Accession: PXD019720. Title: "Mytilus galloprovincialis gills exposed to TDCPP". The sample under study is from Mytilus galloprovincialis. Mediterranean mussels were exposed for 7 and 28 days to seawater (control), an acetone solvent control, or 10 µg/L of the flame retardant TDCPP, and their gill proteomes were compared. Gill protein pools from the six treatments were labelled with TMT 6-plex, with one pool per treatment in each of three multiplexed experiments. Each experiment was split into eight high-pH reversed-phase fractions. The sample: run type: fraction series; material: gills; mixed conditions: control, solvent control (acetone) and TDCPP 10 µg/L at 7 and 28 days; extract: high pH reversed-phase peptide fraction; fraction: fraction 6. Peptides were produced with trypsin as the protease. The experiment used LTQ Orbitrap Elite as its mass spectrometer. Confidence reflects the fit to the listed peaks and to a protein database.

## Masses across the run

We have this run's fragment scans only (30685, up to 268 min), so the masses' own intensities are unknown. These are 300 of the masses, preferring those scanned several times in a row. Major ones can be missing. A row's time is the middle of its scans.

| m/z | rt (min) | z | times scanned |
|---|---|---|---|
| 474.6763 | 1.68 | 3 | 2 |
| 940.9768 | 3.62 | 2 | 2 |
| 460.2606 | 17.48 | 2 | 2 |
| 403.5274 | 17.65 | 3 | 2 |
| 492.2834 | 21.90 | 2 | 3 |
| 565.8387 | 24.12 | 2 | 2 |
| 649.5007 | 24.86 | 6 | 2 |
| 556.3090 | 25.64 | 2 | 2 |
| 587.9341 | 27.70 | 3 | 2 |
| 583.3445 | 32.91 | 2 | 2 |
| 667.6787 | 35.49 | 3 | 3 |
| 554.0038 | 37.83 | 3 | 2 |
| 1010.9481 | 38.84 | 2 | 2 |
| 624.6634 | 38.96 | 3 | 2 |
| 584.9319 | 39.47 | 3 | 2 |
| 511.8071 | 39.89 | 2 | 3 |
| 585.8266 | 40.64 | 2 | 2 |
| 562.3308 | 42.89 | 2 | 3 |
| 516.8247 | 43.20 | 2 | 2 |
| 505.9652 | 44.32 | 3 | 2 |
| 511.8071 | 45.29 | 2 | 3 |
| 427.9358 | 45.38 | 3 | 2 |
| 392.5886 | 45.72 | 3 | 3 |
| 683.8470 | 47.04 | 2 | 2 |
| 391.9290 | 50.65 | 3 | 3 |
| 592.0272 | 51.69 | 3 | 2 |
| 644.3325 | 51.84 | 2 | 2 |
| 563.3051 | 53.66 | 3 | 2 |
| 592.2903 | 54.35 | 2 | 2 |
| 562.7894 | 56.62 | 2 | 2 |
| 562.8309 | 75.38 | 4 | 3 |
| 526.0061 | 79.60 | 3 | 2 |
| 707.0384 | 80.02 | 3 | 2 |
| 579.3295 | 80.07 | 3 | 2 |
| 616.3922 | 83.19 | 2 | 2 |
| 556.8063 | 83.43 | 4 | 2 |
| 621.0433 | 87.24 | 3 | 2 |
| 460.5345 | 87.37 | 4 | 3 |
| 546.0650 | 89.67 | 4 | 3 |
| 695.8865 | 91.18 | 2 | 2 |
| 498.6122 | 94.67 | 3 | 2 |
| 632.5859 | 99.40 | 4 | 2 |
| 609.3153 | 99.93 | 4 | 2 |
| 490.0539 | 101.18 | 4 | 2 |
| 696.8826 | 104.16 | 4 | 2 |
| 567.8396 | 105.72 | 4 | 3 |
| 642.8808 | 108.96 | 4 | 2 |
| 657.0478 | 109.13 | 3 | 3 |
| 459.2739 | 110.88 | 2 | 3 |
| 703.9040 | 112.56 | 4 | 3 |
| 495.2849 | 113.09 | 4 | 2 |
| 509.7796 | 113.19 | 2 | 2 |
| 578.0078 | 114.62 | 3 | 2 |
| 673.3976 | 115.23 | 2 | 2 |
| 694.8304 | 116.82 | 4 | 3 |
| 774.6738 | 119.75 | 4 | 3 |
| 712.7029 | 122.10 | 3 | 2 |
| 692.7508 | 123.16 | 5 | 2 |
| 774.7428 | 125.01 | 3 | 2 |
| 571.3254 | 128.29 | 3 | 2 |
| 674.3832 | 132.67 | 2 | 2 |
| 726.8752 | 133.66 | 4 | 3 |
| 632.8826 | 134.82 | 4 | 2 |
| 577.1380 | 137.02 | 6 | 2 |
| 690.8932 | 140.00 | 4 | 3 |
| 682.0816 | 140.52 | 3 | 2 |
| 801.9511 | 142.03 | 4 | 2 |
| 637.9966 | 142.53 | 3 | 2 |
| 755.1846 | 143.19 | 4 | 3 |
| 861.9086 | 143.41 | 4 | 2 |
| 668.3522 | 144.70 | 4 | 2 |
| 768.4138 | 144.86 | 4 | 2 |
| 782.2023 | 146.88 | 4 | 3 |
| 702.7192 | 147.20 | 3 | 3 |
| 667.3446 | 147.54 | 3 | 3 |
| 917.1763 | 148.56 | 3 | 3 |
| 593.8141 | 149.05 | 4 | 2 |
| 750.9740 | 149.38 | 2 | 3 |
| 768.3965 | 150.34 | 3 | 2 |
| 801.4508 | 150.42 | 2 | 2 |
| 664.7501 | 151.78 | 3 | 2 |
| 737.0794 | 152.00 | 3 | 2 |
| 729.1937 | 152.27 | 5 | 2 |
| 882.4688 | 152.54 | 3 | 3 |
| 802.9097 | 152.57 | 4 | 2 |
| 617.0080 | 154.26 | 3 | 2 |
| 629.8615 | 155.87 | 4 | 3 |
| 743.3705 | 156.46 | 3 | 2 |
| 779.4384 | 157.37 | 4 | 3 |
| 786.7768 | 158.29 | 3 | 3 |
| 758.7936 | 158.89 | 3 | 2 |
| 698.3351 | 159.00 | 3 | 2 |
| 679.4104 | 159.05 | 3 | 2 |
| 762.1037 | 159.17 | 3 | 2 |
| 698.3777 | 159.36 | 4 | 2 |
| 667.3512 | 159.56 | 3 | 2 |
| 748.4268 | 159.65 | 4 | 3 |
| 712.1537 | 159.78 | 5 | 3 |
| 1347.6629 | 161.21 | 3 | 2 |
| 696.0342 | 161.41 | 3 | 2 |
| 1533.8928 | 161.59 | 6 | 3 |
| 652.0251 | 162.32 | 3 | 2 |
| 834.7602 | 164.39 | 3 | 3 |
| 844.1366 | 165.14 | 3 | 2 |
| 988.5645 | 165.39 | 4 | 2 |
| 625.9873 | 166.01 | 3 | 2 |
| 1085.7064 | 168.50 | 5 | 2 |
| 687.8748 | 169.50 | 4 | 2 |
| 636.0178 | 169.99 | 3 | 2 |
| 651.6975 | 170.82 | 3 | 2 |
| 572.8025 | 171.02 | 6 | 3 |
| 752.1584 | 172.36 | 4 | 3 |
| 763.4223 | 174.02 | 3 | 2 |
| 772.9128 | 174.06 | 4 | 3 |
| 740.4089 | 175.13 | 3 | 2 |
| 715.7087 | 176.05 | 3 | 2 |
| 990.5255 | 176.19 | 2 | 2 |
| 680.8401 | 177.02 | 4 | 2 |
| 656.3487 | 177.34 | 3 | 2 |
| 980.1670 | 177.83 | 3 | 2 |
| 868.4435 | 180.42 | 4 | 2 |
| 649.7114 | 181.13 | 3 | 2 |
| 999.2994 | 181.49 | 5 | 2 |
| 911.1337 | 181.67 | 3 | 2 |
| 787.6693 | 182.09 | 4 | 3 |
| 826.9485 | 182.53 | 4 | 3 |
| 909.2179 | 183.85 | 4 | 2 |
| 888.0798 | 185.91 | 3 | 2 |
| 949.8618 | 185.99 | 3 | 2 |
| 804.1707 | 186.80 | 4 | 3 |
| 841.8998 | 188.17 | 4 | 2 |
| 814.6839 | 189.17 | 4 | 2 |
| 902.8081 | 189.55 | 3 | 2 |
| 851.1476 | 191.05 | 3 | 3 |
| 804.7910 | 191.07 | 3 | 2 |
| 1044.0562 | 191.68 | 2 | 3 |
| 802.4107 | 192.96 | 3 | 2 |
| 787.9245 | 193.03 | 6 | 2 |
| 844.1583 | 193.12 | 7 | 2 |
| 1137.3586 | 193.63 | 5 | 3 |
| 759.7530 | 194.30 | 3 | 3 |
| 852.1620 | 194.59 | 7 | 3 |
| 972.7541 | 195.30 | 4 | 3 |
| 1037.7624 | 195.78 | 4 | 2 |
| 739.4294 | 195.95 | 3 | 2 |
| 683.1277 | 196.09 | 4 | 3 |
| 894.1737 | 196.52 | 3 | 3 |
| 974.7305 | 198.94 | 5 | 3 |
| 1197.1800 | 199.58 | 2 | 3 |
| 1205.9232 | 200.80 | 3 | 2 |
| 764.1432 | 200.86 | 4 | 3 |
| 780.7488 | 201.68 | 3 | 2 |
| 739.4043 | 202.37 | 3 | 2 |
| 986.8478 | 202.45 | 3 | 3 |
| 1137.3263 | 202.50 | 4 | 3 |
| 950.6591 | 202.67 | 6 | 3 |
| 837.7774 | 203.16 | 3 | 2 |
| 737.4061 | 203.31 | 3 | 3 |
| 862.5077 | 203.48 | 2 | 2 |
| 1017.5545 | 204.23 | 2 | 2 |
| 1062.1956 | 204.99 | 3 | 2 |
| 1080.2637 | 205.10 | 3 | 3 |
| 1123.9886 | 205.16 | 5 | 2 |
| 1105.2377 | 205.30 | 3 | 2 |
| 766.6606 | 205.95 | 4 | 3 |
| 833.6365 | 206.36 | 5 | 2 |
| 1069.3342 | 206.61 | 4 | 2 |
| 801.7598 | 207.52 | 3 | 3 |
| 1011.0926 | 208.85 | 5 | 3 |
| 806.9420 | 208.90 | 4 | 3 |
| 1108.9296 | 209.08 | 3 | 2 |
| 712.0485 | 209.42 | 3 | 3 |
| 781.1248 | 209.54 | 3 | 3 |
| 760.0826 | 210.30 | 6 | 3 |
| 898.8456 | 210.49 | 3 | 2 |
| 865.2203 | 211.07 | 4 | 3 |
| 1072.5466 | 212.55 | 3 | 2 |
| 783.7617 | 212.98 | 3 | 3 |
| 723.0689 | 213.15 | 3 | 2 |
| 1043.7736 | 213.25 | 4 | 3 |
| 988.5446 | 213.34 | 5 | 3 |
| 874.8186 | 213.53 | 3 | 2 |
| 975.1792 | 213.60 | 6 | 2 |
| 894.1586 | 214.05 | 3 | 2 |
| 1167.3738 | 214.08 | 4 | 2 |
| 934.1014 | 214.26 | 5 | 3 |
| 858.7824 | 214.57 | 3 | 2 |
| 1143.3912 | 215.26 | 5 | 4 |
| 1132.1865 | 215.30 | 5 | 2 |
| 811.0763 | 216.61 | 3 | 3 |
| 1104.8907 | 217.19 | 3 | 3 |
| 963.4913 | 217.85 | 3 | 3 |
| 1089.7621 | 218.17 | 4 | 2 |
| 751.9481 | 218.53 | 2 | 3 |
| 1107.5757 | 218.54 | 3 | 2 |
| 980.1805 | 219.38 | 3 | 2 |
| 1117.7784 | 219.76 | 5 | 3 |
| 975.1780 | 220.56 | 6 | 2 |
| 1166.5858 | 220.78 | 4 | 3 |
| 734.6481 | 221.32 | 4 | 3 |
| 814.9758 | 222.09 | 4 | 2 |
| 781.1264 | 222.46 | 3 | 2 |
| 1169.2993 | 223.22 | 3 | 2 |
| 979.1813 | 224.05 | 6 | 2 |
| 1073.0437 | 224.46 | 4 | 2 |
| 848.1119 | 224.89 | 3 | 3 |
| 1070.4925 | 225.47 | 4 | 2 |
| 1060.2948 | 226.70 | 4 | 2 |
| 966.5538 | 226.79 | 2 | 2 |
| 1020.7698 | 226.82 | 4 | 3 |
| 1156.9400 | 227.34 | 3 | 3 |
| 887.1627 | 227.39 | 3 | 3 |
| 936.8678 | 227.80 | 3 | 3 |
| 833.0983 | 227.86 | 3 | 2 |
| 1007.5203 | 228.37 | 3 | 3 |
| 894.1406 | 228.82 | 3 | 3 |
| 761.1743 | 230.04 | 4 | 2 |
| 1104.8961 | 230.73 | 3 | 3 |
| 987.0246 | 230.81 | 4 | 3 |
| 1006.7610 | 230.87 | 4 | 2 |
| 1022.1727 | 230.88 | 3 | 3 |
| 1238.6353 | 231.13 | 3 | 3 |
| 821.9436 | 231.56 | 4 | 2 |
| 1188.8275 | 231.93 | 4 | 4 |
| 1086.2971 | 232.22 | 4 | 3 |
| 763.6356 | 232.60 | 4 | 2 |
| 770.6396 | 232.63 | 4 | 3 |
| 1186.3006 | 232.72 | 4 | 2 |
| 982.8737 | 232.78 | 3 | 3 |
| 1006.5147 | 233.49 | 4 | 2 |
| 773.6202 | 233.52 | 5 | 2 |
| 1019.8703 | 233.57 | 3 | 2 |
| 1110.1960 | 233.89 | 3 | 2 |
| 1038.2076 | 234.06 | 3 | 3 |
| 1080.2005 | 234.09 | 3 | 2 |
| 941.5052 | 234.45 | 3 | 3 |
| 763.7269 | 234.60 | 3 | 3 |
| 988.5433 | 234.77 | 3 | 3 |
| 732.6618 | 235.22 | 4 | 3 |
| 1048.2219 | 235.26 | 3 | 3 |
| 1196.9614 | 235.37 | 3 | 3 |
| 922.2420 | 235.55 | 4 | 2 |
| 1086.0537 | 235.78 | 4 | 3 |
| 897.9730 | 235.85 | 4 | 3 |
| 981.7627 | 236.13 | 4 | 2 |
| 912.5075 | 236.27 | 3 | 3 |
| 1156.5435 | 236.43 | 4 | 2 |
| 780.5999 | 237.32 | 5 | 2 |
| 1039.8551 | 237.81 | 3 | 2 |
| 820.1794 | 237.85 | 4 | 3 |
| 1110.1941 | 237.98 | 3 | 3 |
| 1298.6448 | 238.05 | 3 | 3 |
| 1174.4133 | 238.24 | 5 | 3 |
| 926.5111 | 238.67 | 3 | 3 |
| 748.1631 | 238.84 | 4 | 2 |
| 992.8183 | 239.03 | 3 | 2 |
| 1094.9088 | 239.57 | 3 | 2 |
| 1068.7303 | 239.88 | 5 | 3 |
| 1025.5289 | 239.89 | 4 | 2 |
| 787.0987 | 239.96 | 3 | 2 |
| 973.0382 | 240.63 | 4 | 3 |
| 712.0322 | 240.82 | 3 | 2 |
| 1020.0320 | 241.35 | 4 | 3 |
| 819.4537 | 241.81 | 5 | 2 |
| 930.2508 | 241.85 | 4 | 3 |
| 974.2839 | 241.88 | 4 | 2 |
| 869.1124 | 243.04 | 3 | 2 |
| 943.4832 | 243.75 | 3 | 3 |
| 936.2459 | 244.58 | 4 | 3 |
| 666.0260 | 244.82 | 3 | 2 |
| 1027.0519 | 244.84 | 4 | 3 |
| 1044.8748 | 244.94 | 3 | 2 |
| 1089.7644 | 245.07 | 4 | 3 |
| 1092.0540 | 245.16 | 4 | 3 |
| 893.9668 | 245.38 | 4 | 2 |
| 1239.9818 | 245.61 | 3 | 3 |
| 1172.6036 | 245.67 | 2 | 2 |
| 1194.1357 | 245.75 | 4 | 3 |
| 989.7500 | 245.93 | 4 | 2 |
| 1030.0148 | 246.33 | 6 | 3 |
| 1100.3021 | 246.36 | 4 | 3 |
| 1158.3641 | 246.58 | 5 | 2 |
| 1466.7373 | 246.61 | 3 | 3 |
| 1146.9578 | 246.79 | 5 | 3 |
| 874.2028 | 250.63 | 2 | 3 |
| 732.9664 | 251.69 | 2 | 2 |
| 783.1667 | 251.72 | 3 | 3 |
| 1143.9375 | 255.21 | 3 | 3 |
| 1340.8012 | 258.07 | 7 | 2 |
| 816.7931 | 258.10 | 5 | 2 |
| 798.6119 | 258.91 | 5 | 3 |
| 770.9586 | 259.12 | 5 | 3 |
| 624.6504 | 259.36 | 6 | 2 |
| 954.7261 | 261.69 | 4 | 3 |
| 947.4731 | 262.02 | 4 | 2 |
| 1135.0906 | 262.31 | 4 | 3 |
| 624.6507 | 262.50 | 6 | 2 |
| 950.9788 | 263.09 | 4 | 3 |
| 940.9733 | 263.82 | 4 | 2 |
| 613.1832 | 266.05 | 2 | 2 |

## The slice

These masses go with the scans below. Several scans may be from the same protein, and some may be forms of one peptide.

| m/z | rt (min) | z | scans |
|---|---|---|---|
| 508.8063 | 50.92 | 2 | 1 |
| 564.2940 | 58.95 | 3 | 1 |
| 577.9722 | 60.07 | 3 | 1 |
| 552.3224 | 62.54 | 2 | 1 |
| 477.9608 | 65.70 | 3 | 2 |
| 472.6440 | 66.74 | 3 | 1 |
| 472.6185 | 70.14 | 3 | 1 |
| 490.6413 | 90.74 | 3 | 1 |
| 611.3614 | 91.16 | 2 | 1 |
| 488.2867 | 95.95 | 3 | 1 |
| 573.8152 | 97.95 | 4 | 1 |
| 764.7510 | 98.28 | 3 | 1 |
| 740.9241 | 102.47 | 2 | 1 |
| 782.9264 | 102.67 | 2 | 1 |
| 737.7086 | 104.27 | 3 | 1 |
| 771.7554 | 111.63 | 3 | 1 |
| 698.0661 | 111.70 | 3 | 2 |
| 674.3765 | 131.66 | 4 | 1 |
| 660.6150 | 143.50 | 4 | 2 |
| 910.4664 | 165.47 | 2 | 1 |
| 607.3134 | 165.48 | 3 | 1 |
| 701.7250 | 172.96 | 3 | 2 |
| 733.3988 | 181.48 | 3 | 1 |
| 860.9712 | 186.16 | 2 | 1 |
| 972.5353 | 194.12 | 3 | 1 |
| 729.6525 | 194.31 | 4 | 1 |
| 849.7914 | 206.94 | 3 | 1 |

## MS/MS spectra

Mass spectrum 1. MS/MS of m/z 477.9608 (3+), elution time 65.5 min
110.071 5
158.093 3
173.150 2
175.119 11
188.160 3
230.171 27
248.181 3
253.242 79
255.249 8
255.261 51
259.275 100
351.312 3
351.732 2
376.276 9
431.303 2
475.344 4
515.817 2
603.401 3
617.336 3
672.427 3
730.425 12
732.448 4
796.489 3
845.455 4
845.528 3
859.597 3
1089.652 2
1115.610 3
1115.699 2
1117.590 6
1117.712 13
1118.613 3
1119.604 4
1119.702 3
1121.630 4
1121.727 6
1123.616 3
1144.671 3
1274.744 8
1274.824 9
Ranking:
#1 [+229.1629]-K[+229.1629]LESNINR (prob. 0.80)
#2 [+229.1629]-DK[+229.1629]LNNLTR (prob. 0.05)
Another sequence also explains some of the peaks.
Matched peaks (top candidate): 158.093 (y(1)-NH3); 175.119 (y(1)); 230.171 (whole tag); 515.817 (b(5) 2+); 845.455 (y(7))

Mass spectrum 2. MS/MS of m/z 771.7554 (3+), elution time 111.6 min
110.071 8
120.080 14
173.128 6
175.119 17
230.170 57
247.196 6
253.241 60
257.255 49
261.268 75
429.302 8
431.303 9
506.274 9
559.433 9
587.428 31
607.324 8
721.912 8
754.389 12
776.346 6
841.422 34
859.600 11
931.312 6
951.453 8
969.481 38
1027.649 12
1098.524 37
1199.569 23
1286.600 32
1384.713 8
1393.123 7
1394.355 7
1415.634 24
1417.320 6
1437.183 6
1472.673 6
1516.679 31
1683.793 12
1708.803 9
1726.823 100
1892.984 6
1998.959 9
Ranking:
#1 [+229.1629]-K[+229.1629]PLTESTEQSFTMTVR (prob. 0.99)
Matched peaks: 120.080 (F immonium); 175.119 (y(1)); 230.170 (whole tag); 506.274 (y(4)); 559.433 (a(1)); 587.428 (b(1)); 607.324 (y(5)); 754.389 (y(6)); 841.422 (y(7)); 969.481 (y(8)); 1027.649 (b(5)); 1098.524 (y(9)); 1199.569 (y(10)); 1286.600 (y(11)); 1415.634 (y(12)); 1516.679 (y(13)); 1708.803 (y(15)-H2O); 1726.823 (y(15))

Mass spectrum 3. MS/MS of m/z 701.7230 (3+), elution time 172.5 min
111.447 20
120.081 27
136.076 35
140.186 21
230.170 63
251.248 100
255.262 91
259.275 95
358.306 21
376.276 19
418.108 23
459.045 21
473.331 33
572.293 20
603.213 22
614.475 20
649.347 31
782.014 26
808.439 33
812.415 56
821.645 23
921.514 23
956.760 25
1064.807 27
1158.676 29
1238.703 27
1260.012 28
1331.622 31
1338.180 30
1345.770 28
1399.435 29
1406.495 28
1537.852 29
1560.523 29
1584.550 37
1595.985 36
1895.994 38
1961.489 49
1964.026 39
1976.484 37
Ranking:
#1 [+229.1629]-GTGFGYVGITLGDYPK[+229.1629] (prob. 0.80)
Matched peaks: 120.081 (F immonium); 136.076 (Y immonium); 230.170 (whole tag); 376.276 (y(1)); 473.331 (y(2)); 649.347 (b(5)); 808.439 (y(5)); 812.415 (b(6)); 921.514 (y(6))

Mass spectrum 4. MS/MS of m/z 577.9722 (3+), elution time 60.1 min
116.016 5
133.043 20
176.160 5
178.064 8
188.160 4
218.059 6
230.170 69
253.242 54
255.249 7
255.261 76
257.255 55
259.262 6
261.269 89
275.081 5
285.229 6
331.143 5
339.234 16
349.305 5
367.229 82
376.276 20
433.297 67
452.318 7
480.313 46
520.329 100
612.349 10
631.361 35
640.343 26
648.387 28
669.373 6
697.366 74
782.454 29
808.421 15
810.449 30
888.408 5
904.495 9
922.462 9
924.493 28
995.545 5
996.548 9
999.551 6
Ranking:
#1 [+229.1629]-HIC[+57.0215]GLNC[+57.0215]QSGK[+229.1629] (prob. 0.99)
Matched peaks: 133.043 (C(cam) immonium); 218.059 (internal-C[+57.0215]G); 230.170 (whole tag); 275.081 (internal-NC[+57.0215]); 331.143 (internal-IC[+57.0215]G); 339.234 (a(1)); 367.229 (b(1)); 376.276 (y(1)); 433.297 (y(2)); 452.318 (a(2)); 480.313 (b(2)); 520.329 (y(3)); 612.349 (a(3)); 631.361 (y(4)-NH3); 640.343 (b(3)); 648.387 (y(4)); 669.373 (a(4)); 697.366 (b(4)); 782.454 (a(5)); 808.421 (y(5)); 810.449 (b(5)); 922.462 (y(6)); 924.493 (b(6))

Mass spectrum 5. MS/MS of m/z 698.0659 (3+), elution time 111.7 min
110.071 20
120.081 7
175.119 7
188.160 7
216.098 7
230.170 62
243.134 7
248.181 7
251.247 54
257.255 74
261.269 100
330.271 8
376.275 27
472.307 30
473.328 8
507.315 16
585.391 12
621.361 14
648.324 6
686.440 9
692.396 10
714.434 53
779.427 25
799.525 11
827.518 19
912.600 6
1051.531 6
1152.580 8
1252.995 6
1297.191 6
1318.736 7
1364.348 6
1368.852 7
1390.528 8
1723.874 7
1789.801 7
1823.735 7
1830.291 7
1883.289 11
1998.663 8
Ranking:
#1 NK[+229.1629]LELLTGSQSANMK[+229.1629] (prob. 0.99)
Matched peaks: 230.170 (whole tag); 376.275 (y(1)); 472.307 (b(2)); 507.315 (y(2)); 585.391 (b(3)); 621.361 (y(3)); 686.440 (a(4)); 692.396 (y(4)); 714.434 (b(4)); 779.427 (y(5)); 799.525 (a(5)); 827.518 (b(5)); 1051.531 (y(8)); 1152.580 (y(9))

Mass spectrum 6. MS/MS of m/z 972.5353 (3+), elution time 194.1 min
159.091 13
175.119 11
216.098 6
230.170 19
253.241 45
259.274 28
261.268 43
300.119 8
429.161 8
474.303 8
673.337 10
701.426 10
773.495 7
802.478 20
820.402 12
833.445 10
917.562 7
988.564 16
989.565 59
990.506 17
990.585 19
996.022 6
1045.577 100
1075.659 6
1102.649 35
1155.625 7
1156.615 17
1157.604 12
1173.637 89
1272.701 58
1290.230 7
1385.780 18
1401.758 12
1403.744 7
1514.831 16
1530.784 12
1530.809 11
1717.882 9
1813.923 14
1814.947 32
Ranking:
#1 [+229.1629]-AK[+229.1629]DTDLPSDELVQGWTNIVLSR (prob. 0.99)
Matched peaks: 159.091 (W immonium); 175.119 (y(1)); 216.098 (internal-TN); 230.170 (whole tag); 300.119 (internal-PSD); 429.161 (internal-PSDE); 474.303 (y(4)); 701.426 (y(6)); 773.495 (b(3)); 802.478 (y(7)); 988.564 (y(8)); 989.565 (b(5)); 1045.577 (y(9)); 1102.649 (b(6)); 1155.625 (y(10)-H2O); 1156.615 (y(10)-NH3); 1173.637 (y(10)); 1272.701 (y(11)); 1385.780 (y(12)); 1401.758 (b(9)); 1514.831 (y(13)); 1530.809 (b(10)); 1813.923 (y(16))

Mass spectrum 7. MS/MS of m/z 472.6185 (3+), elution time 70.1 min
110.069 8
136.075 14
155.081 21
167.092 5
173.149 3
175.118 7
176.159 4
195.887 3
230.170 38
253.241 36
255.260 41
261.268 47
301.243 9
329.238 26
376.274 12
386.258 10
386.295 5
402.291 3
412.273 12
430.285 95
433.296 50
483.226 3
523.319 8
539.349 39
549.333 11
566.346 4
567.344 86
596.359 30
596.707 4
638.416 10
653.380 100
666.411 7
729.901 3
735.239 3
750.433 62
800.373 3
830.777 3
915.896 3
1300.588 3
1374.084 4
Ranking:
#1 [+229.1629]-VTHVPGYGK[+229.1629] (prob. 0.99)
Matched peaks: 110.069 (H immonium); 136.075 (Y immonium); 155.081 (internal-PG); 230.170 (whole tag); 301.243 (a(1)); 329.238 (b(1)); 376.274 (y(1)); 402.291 (a(2)); 412.273 (b(2)-H2O); 430.285 (b(2)); 433.296 (y(2)); 539.349 (a(3)); 549.333 (b(3)-H2O); 567.344 (b(3)); 596.359 (y(3)); 638.416 (a(4)); 653.380 (y(4)); 666.411 (b(4)); 750.433 (y(5))

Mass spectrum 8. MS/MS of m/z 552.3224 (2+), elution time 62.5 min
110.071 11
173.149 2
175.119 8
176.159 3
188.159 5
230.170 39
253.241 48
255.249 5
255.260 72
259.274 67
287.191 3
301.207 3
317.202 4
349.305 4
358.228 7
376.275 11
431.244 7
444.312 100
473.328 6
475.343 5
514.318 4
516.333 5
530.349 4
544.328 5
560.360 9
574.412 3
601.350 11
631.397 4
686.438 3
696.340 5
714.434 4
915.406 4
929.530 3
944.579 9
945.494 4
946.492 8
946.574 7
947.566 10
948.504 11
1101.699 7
Ranking:
#1 [+229.1629]-GLNSLSQR (prob. 0.45)
#2 [+229.1629]-GINSLSQR (prob. 0.45)
I/L variants: identical fragment masses.
Matched peaks (top candidate): 175.119 (y(1)); 230.170 (whole tag); 287.191 (b(1)); 514.318 (b(3)); 601.350 (b(4)); 686.438 (a(5)); 714.434 (b(5)); 929.530 (b(7))

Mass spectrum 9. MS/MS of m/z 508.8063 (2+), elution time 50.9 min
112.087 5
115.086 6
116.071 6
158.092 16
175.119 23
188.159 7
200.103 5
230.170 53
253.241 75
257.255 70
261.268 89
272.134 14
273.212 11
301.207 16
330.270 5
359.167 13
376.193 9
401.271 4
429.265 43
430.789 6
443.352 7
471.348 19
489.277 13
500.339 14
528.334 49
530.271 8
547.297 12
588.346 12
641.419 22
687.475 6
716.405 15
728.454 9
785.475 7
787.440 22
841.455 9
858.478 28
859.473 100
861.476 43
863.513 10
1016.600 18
Ranking:
#1 [+229.1629]-AQVLSGGR (prob. 0.99)
Matched peaks: 112.087 (R-NH3 immonium); 158.092 (y(1)-NH3); 175.119 (y(1)); 230.170 (whole tag); 272.134 (y(3)-NH3); 273.212 (a(1)); 301.207 (b(1)); 359.167 (y(4)-NH3); 376.193 (y(4)); 401.271 (a(2)); 429.265 (b(2)); 489.277 (y(5)); 500.339 (a(3)); 528.334 (b(3)); 588.346 (y(6)); 641.419 (b(4)); 716.405 (y(7)); 728.454 (b(5)); 785.475 (b(6)); 1016.600 (precursor)

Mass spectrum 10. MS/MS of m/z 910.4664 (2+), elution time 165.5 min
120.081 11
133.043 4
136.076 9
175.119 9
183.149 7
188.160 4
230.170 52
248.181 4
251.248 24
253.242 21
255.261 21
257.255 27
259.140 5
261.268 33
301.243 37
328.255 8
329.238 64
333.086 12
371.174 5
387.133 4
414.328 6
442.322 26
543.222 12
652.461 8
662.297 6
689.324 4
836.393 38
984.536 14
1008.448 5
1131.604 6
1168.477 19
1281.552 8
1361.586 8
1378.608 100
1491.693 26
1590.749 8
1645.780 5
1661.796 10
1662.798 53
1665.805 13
Ranking:
#1 [+229.1629]-VIPIC[+57.0215]GDFYSYTR (prob. 0.99)
Matched peaks: 120.081 (F immonium); 133.043 (C(cam) immonium); 136.076 (Y immonium); 175.119 (y(1)); 230.170 (whole tag); 259.140 (y(2)-NH3); 301.243 (a(1)); 329.238 (b(1)); 333.086 (internal-C[+57.0215]GD); 371.174 (internal-PIC[+57.0215]); 414.328 (a(2)); 442.322 (b(2)); 543.222 (internal-PIC[+57.0215]GD); 652.461 (b(4)); 689.324 (y(5)); 836.393 (y(6)); 984.536 (b(7)); 1008.448 (y(8)); 1131.604 (b(8)); 1168.477 (y(9)); 1281.552 (y(10)); 1361.586 (y(11)-NH3); 1378.608 (y(11)); 1491.693 (y(12))

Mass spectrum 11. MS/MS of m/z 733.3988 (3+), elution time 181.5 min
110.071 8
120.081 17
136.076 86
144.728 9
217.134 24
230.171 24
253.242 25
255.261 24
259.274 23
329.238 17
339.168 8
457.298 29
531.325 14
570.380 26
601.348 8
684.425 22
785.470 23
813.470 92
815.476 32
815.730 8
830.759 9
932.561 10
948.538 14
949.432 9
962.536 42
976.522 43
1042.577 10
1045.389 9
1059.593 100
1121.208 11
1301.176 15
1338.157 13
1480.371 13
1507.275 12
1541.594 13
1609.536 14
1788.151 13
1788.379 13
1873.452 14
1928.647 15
Ranking:
#1 [+229.1629]-VQINEYYPFGQVVASVR (prob. 0.99)
Matched peaks: 120.081 (F immonium); 136.076 (Y immonium); 230.171 (whole tag); 329.238 (b(1)); 457.298 (b(2)); 531.325 (y(5)); 570.380 (b(3)); 684.425 (b(4)); 785.470 (a(5)); 813.470 (b(5)); 815.476 (y(8)); 948.538 (a(6)); 962.536 (y(9)); 976.522 (b(6)); 1042.577 (y(10)-NH3); 1059.593 (y(10))

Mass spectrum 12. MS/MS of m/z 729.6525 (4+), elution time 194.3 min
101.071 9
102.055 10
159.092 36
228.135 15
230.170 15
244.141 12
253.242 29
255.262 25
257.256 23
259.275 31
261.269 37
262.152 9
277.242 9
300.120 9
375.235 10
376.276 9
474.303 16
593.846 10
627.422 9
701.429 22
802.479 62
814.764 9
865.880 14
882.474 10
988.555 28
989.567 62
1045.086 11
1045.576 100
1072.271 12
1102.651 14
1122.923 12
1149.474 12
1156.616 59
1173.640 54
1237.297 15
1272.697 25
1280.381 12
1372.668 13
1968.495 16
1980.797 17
Same neutral mass as scan 6, in a different charge state and at about the same time. Recurring here: that scan's b(6), y(4), y(6), y(7), y(8), y(9), y(10) and y(11).
Ranking:
#1 [+229.1629]-AK[+229.1629]DTDLPSDELVQGWTNIVLSR (prob. 0.99)
Matched peaks: 101.071 (Q immonium); 102.055 (E immonium); 159.092 (W immonium); 228.135 (internal-VQ); 230.170 (whole tag); 244.141 (y(2)-H2O); 262.152 (y(2)); 300.120 (internal-PSD); 375.235 (y(3)); 474.303 (y(4)); 701.429 (y(6)); 802.479 (y(7)); 988.555 (y(8)); 989.567 (b(5)); 1045.576 (y(9)); 1102.651 (b(6)); 1156.616 (y(10)-NH3); 1173.640 (y(10)); 1272.697 (y(11))

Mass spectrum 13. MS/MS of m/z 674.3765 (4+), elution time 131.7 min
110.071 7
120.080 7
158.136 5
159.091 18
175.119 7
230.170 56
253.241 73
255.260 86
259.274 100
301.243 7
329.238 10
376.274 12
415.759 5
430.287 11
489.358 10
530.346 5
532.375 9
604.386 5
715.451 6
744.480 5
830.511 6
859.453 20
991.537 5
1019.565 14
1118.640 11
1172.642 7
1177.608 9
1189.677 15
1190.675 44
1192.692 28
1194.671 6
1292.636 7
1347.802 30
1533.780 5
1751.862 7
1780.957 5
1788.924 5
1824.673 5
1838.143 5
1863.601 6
Ranking:
#1 [+229.1629]-QK[+229.1629]DIFALQDWSQEDK[+229.1629]R (prob. 0.90)
Matched peaks: 120.080 (F immonium); 159.091 (W immonium); 175.119 (y(1)); 230.170 (whole tag); 415.759 (b(3) 2+); 532.375 (y(2)); 830.511 (b(3)); 991.537 (y(6)); 1177.608 (y(7)); 1292.636 (y(8)); 1533.780 (y(10))

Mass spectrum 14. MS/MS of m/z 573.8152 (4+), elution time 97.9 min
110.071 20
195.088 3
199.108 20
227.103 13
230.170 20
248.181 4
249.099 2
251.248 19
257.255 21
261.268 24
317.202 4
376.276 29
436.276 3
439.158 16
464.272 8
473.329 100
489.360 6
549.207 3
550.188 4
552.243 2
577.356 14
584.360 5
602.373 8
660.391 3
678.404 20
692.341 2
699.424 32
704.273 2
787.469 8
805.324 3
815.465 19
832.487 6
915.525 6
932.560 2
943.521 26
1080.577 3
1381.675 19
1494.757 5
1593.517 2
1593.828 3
Ranking:
#1 [+229.1629]-SFITHQHGEDLVPEPK[+229.1629] (prob. 0.99)
Matched peaks: 110.071 (H immonium); 195.088 (internal-HG); 199.108 (internal-PE-CO); 227.103 (internal-PE); 230.170 (whole tag); 317.202 (b(1)); 376.276 (y(1)); 436.276 (a(2)); 439.158 (internal-HGED); 464.272 (b(2)); 473.329 (y(2)); 577.356 (b(3)); 584.360 (y(3)-H2O); 602.373 (y(3)); 660.391 (b(4)-H2O); 678.404 (b(4)); 699.424 (y(4)); 787.469 (a(5)); 815.465 (b(5)); 915.525 (a(6)); 943.521 (b(6)); 1080.577 (b(7)); 1381.675 (b(10)); 1494.757 (b(11)); 1593.828 (b(12))

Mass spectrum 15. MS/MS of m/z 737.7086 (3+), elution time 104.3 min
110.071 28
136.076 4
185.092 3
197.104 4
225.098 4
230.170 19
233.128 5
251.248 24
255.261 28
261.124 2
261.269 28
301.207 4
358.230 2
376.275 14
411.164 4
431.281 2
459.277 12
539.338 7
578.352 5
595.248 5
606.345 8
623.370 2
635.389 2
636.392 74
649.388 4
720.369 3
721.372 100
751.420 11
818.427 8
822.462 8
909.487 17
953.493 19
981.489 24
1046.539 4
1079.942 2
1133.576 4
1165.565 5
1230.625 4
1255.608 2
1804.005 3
Ranking:
#1 [+229.1629]-AGTFDPYPSHSADPYK[+229.1629] (prob. 0.99)
Matched peaks: 110.071 (H immonium); 136.076 (Y immonium); 185.092 (internal-PS); 197.104 (internal-SH-CO); 225.098 (internal-SH); 230.170 (whole tag); 233.128 (internal-PY-CO); 261.124 (internal-PY); 301.207 (b(1)); 358.230 (b(2)); 376.275 (y(1)); 411.164 (internal-HSAD); 431.281 (a(3)); 459.277 (b(3)); 539.338 (y(2)); 578.352 (a(4)); 595.248 (internal-PSHSAD); 606.345 (b(4)); 636.392 (y(3)); 721.372 (b(5)); 751.420 (y(4)); 818.427 (b(6)); 822.462 (y(5)); 909.487 (y(6)); 953.493 (a(7)); 981.489 (b(7)); 1046.539 (y(7)); 1133.576 (y(8)); 1165.565 (b(9)); 1230.625 (y(9))

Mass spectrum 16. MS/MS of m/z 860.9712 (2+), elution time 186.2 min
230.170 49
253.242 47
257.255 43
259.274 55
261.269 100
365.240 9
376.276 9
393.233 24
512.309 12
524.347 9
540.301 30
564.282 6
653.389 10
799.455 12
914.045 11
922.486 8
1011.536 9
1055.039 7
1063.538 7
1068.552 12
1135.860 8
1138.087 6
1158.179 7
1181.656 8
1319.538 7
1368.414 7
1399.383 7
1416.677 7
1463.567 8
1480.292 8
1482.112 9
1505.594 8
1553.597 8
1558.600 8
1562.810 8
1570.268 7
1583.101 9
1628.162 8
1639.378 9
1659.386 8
Ranking:
#1 [+229.1629]-YFIGPDFEFK[+229.1629] (prob. 0.99)
Matched peaks: 230.170 (whole tag); 365.240 (a(1)); 376.276 (y(1)); 393.233 (b(1)); 512.309 (a(2)); 540.301 (b(2)); 653.389 (b(3)); 799.455 (y(4)); 922.486 (b(6)); 1011.536 (y(6)); 1068.552 (y(7))

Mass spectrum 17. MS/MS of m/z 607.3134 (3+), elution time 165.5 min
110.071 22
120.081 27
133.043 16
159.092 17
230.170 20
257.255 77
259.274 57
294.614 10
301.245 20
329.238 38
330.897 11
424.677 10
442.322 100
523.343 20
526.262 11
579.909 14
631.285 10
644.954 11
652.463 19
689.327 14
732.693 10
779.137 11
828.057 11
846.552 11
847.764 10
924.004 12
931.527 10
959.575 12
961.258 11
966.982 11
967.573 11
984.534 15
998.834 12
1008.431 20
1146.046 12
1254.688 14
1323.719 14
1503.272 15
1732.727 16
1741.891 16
Same neutral mass as scan 10, at another charge and at about the same time. Recurring here: that scan's b(1), b(2), b(4), b(7), y(5) and y(8).
Ranking:
#1 [+229.1629]-VIPIC[+57.0215]GDFYSYTR (prob. 0.99)
Matched peaks: 120.081 (F immonium); 133.043 (C(cam) immonium); 230.170 (whole tag); 301.245 (a(1)); 329.238 (b(1)); 442.322 (b(2)); 526.262 (y(4)); 652.463 (b(4)); 689.327 (y(5)); 984.534 (b(7)); 1008.431 (y(8))

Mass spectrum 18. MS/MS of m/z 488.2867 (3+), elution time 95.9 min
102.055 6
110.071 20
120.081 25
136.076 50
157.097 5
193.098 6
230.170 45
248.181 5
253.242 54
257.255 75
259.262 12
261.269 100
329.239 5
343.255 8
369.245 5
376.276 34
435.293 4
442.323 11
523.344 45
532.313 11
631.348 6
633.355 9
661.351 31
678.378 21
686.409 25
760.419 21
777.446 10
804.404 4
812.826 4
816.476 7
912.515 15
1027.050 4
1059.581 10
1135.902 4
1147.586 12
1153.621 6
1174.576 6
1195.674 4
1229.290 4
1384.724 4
Ranking:
#1 [+229.1629]-RYEVYFK[+229.1629] (prob. 0.98)
Matched peaks: 102.055 (E immonium); 120.081 (F immonium); 136.076 (Y immonium); 230.170 (whole tag); 376.276 (y(1)); 523.344 (y(2)); 532.313 (b(2)-NH3); 661.351 (b(3)-NH3); 678.378 (b(3)); 686.409 (y(3)); 760.419 (b(4)-NH3); 777.446 (b(4)); 1059.581 (y(6)-H2O)

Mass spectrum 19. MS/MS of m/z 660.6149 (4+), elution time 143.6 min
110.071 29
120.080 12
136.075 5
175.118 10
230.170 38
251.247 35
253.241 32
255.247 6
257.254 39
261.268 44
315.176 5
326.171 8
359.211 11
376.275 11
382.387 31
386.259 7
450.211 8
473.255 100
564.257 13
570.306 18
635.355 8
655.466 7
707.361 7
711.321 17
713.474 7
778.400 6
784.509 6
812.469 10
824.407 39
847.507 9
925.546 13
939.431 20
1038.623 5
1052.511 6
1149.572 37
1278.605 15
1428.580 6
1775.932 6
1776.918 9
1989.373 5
Ranking:
#1 [+229.1629]-ENPHAIIK[+229.1629]EPIDIFNGMSR (prob. 0.99)
Matched peaks: 110.071 (H immonium); 120.080 (F immonium); 175.118 (y(1)); 230.170 (whole tag); 326.171 (internal-PID); 359.211 (b(1)); 450.211 (y(4)); 473.255 (b(2)); 564.257 (y(5)); 570.306 (b(3)); 655.466 (internal-AIIK[+229.1629]); 707.361 (b(4)); 711.321 (y(6)); 713.474 (internal-IIK[+229.1629]E); 778.400 (b(5)); 824.407 (y(7)); 939.431 (y(8)); 1052.511 (y(9)); 1149.572 (y(10)); 1278.605 (y(11))

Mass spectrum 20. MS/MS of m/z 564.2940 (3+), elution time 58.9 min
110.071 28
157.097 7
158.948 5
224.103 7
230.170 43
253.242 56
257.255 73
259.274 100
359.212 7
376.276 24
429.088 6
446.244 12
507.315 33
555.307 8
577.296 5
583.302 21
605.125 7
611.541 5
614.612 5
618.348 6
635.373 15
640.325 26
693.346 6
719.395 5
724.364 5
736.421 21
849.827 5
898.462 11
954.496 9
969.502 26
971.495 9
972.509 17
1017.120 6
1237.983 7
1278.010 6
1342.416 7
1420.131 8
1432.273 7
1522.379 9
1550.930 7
Ranking:
#1 [+229.1629]-ESHGPSMTQMK[+229.1629] (prob. 0.99)
Matched peaks: 110.071 (H immonium); 230.170 (whole tag); 359.212 (b(1)); 376.276 (y(1)); 446.244 (b(2)); 507.315 (y(2)); 555.307 (a(3)); 583.302 (b(3)); 618.348 (y(3)-NH3); 635.373 (y(3)); 640.325 (b(4)); 719.395 (y(4)-NH3); 736.421 (y(4)); 954.496 (y(6))

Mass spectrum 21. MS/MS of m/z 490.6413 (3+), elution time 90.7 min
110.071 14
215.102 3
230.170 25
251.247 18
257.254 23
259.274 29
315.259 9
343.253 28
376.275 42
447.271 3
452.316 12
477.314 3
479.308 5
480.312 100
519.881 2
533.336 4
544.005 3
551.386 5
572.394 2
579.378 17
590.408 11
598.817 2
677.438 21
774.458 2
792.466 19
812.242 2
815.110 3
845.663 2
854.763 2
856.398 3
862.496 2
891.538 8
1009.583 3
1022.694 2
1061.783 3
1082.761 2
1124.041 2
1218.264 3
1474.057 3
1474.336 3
Ranking:
#1 [+229.1629]-LHVVDSTIK[+229.1629] (prob. 0.99)
Matched peaks: 110.071 (H immonium); 215.102 (internal-VD); 230.170 (whole tag); 315.259 (a(1)); 343.253 (b(1)); 376.275 (y(1)); 452.316 (a(2)); 480.312 (b(2)); 551.386 (a(3)); 572.394 (y(3)-H2O); 579.378 (b(3)); 590.408 (y(3)); 677.438 (y(4)); 774.458 (y(5)-H2O); 792.466 (y(5)); 862.496 (b(6)-H2O); 891.538 (y(6))

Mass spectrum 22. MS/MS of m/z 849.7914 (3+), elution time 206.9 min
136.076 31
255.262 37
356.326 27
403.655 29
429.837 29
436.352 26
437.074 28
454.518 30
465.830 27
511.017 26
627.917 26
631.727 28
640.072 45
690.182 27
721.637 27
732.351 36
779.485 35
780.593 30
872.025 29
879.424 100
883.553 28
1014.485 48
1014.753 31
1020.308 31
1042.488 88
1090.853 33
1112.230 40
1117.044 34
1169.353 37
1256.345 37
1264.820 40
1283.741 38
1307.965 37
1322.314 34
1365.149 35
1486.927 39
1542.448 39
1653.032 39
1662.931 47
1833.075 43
Ranking:
#1 [+229.1629]-C[+57.0215]QDVFYIIPSTGDLYLGK[+229.1629] (prob. 0.25)
Matched peaks: 136.076 (Y immonium); 732.351 (b(4)); 879.424 (b(5)); 1014.485 (a(6)); 1042.488 (b(6))

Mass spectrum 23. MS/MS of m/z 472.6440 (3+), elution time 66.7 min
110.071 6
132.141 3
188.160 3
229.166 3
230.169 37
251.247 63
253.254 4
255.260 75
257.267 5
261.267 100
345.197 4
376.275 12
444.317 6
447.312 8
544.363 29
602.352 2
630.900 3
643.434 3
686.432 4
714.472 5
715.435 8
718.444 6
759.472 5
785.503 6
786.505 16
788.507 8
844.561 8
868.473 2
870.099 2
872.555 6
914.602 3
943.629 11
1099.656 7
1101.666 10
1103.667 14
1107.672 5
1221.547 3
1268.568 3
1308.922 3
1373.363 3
Ranking:
#1 [+229.1629]-DK[+229.1629]GIPAK[+229.1629] (prob. 0.90)
Matched peaks: 230.169 (whole tag); 345.197 (b(1)); 376.275 (y(1)); 447.312 (y(2)); 544.363 (y(3)); 714.472 (y(5)); 759.472 (b(3)); 844.561 (a(4)); 872.555 (b(4))

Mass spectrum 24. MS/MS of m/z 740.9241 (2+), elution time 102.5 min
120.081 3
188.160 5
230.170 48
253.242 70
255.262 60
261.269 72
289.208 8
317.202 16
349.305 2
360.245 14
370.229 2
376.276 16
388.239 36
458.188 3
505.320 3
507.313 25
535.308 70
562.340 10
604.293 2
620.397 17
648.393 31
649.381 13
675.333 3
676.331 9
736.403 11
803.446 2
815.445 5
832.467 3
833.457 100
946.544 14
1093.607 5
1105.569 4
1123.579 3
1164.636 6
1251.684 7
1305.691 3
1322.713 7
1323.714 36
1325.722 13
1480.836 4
Ranking:
#1 [+229.1629]-SAFLPSSGEK[+229.1629] (prob. 0.99)
Matched peaks: 120.081 (F immonium); 230.170 (whole tag); 289.208 (a(1)); 317.202 (b(1)); 360.245 (a(2)); 370.229 (b(2)-H2O); 376.276 (y(1)); 388.239 (b(2)); 458.188 (internal-PSSGE); 505.320 (y(2)); 507.313 (a(3)); 535.308 (b(3)); 562.340 (y(3)); 620.397 (a(4)); 648.393 (b(4)); 736.403 (y(5)); 815.445 (y(6)-H2O); 833.457 (y(6)); 946.544 (y(7)); 1093.607 (y(8)); 1105.569 (b(9)); 1164.636 (y(9)); 1480.836 (precursor)

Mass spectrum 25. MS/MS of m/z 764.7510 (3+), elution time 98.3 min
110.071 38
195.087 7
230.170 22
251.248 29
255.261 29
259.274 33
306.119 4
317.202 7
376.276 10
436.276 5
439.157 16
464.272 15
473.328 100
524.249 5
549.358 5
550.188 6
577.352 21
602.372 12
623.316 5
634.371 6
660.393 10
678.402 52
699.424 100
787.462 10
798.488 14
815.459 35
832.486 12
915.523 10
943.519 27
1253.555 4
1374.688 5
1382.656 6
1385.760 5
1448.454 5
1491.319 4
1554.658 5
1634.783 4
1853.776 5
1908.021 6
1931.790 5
The same neutral mass as scan 14, at another charge and at about the same time. The peaks in common include that scan's b(3), b(4), b(5), b(6), y(1), y(2), y(3) and y(4).
Ranking:
#1 [+229.1629]-SFITHQHGEDLVPEPK[+229.1629] (prob. 0.99)
Matched peaks: 110.071 (H immonium); 195.087 (internal-HG); 230.170 (whole tag); 317.202 (b(1)); 376.276 (y(1)); 436.276 (a(2)); 439.157 (internal-HGED); 464.272 (b(2)); 473.328 (y(2)); 549.358 (a(3)); 577.352 (b(3)); 602.372 (y(3)); 660.393 (b(4)-H2O); 678.402 (b(4)); 699.424 (y(4)); 787.462 (a(5)); 798.488 (y(5)); 815.459 (b(5)); 915.523 (a(6)); 943.519 (b(6))

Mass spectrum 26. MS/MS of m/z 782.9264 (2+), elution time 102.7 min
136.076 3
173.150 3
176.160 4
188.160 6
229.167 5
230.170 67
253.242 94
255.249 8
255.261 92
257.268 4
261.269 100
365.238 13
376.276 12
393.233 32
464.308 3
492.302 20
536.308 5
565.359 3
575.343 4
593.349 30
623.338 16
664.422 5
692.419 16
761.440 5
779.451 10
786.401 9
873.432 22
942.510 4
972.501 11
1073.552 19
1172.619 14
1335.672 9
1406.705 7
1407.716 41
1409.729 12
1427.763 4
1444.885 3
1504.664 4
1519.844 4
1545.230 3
Ranking:
#1 [+229.1629]-YVTVSYSC[+57.0215]K[+229.1629] (prob. 0.99)
Matched peaks: 136.076 (Y immonium); 230.170 (whole tag); 365.238 (a(1)); 376.276 (y(1)); 393.233 (b(1)); 464.308 (a(2)); 492.302 (b(2)); 536.308 (y(2)); 565.359 (a(3)); 575.343 (b(3)-H2O); 593.349 (b(3)); 623.338 (y(3)); 664.422 (a(4)); 692.419 (b(4)); 761.440 (b(5)-H2O); 779.451 (b(5)); 786.401 (y(4)); 873.432 (y(5)); 942.510 (b(6)); 972.501 (y(6)); 1073.552 (y(7)); 1172.619 (y(8))

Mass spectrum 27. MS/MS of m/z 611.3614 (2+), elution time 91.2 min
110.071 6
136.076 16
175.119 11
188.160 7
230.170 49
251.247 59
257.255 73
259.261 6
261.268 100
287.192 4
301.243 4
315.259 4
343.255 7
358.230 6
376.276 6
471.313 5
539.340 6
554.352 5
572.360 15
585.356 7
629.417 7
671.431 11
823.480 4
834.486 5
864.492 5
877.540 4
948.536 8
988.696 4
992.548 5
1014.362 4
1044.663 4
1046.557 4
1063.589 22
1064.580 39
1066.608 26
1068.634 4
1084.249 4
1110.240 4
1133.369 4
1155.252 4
Ranking:
#1 [+229.1629]-GAITVYNVR (prob. 0.99)
Matched peaks: 136.076 (Y immonium); 175.119 (y(1)); 230.170 (whole tag); 287.192 (b(1)); 358.230 (b(2)); 471.313 (b(3)); 554.352 (b(4)-H2O); 572.360 (b(4)); 671.431 (b(5)); 834.486 (b(6)); 864.492 (y(7)); 948.536 (b(7))

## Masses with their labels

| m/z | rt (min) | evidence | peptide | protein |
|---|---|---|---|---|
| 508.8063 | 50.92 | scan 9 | [+229.1629]-AQVLSGGR | Succinate--CoA ligase [ADP-forming] subunit beta, mitochondrial (A0A8B6DSZ3) |
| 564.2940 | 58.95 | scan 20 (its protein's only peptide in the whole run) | [+229.1629]-ESHGPSMTQMK[+229.1629] | Intraflagellar transport protein 81 (A0A8B6FSL9) (rests on one peptide) |
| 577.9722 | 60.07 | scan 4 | [+229.1629]-HIC[+57.0215]GLNC[+57.0215]QSGK[+229.1629] | Laminin G domain-containing protein (A0A8B6CD52) |
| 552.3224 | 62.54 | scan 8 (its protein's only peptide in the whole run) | [+229.1629]-GLNSLSQR (I or L uncertain) | Tyrosine aminotransferase (A0A8B6EBB4) (rests on one peptide) |
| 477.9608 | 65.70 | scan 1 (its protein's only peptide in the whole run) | [+229.1629]-K[+229.1629]LESNINR (uncertain) | Tyrosine-protein phosphatase non-receptor type 23 (A0A8B6FU27), if the peptide is right (rests on one peptide) |
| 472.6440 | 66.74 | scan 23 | [+229.1629]-DK[+229.1629]GIPAK[+229.1629] | Protocadherin Fat 4 (A0A8B6CNR6) |
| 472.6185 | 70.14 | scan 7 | [+229.1629]-VTHVPGYGK[+229.1629] | Dihydrolipoyl dehydrogenase (A0A8B6DQH5) |
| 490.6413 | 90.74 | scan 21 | [+229.1629]-LHVVDSTIK[+229.1629] | Tubulin-folding cofactor B (A0A8B6E569) |
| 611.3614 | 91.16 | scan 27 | [+229.1629]-GAITVYNVR | Band 7 domain-containing protein (A0A8B6CV33) |
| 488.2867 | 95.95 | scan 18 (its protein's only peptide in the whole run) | [+229.1629]-RYEVYFK[+229.1629] | MCM7 (rests on one peptide) |
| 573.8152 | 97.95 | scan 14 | [+229.1629]-SFITHQHGEDLVPEPK[+229.1629] | Cytochrome c oxidase subunit 5A, mitochondrial (A0A8B6C1B9) |
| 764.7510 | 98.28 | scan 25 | [+229.1629]-SFITHQHGEDLVPEPK[+229.1629] | Cytochrome c oxidase subunit 5A, mitochondrial (A0A8B6C1B9) |
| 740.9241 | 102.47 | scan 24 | [+229.1629]-SAFLPSSGEK[+229.1629] | Cilia-and flagella-associated protein 96 (A0A8B6EGF0) |
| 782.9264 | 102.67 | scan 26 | [+229.1629]-YVTVSYSC[+57.0215]K[+229.1629] | Uncharacterized protein (A0A8B6EXX5) |
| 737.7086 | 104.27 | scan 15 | [+229.1629]-AGTFDPYPSHSADPYK[+229.1629] | Cilia-and flagella-associated protein 96 (A0A8B6EGF0) |
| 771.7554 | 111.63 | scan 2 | [+229.1629]-K[+229.1629]PLTESTEQSFTMTVR | Protocadherin Fat 4 (A0A8B6CNR6) |
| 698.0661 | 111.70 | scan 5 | NK[+229.1629]LELLTGSQSANMK[+229.1629] | Tubulin-folding cofactor B (A0A8B6E569) |
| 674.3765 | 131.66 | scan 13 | [+229.1629]-QK[+229.1629]DIFALQDWSQEDK[+229.1629]R | Succinate--CoA ligase [ADP-forming] subunit beta, mitochondrial (A0A8B6DSZ3) |
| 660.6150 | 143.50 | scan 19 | [+229.1629]-ENPHAIIK[+229.1629]EPIDIFNGMSR | Succinate--CoA ligase [ADP-forming] subunit beta, mitochondrial (A0A8B6DSZ3) |
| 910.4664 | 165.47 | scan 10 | [+229.1629]-VIPIC[+57.0215]GDFYSYTR | aldehyde dehydrogenase (NAD(+)) (A0A8B6CHV9) |
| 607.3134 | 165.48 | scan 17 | [+229.1629]-VIPIC[+57.0215]GDFYSYTR | aldehyde dehydrogenase (NAD(+)) (A0A8B6CHV9) |
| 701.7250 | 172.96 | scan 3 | [+229.1629]-GTGFGYVGITLGDYPK[+229.1629] (uncertain) | Cilia-and flagella-associated protein 96 (A0A8B6EGF0), if the peptide is right |
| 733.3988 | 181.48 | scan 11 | [+229.1629]-VQINEYYPFGQVVASVR | Protocadherin Fat 4 (A0A8B6CNR6) |
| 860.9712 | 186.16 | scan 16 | [+229.1629]-YFIGPDFEFK[+229.1629] | Band 7 domain-containing protein (A0A8B6CV33) |
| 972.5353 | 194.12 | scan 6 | [+229.1629]-AK[+229.1629]DTDLPSDELVQGWTNIVLSR | Laminin G domain-containing protein (A0A8B6CD52) |
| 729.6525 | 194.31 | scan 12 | [+229.1629]-AK[+229.1629]DTDLPSDELVQGWTNIVLSR | Laminin G domain-containing protein (A0A8B6CD52) |
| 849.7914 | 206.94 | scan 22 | [+229.1629]-C[+57.0215]QDVFYIIPSTGDLYLGK[+229.1629] (only a guess) | Protocadherin Fat 4 (A0A8B6CNR6), if the peptide is right |

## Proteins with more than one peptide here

- Scans 2, 11 and 23: 3 peptides of Protocadherin Fat 4 (MGAL_10B040811, A0A8B6CNR6). These scans cover residues 1030-1046, 1500-1515 and 2465-2471 of its 3440 residues. Scan 22 may belong here too.
- Scans 4, 6 and 12: 2 peptides of Laminin G domain-containing protein (MGAL_10B092396A, A0A8B6CD52). These scans cover residues 161-182 and 309-319 of its 352 residues.
- Scans 5 and 21: 2 peptides of Tubulin-folding cofactor B (MGAL_10B078236, A0A8B6E569). These scans cover residues 40-54 and 86-94 of its 238 residues.
- Scans 9, 13 and 19: 3 peptides of Succinate--CoA ligase [ADP-forming] subunit beta, mitochondrial (MGAL_10B061959, A0A8B6DSZ3). These scans cover residues 108-115, 206-224 and 305-320 of its 483 residues.
- Scans 15 and 24: 2 peptides of Cilia-and flagella-associated protein 96 (MGAL_10B017616, A0A8B6EGF0). These scans cover residues 95-104 and 244-259 of its 311 residues. Scan 3 may belong here too.
- Scans 16 and 27: 2 peptides of Band 7 domain-containing protein (MGAL_10B070312, A0A8B6CV33). These scans cover residues 58-67 and 131-139 of its 328 residues.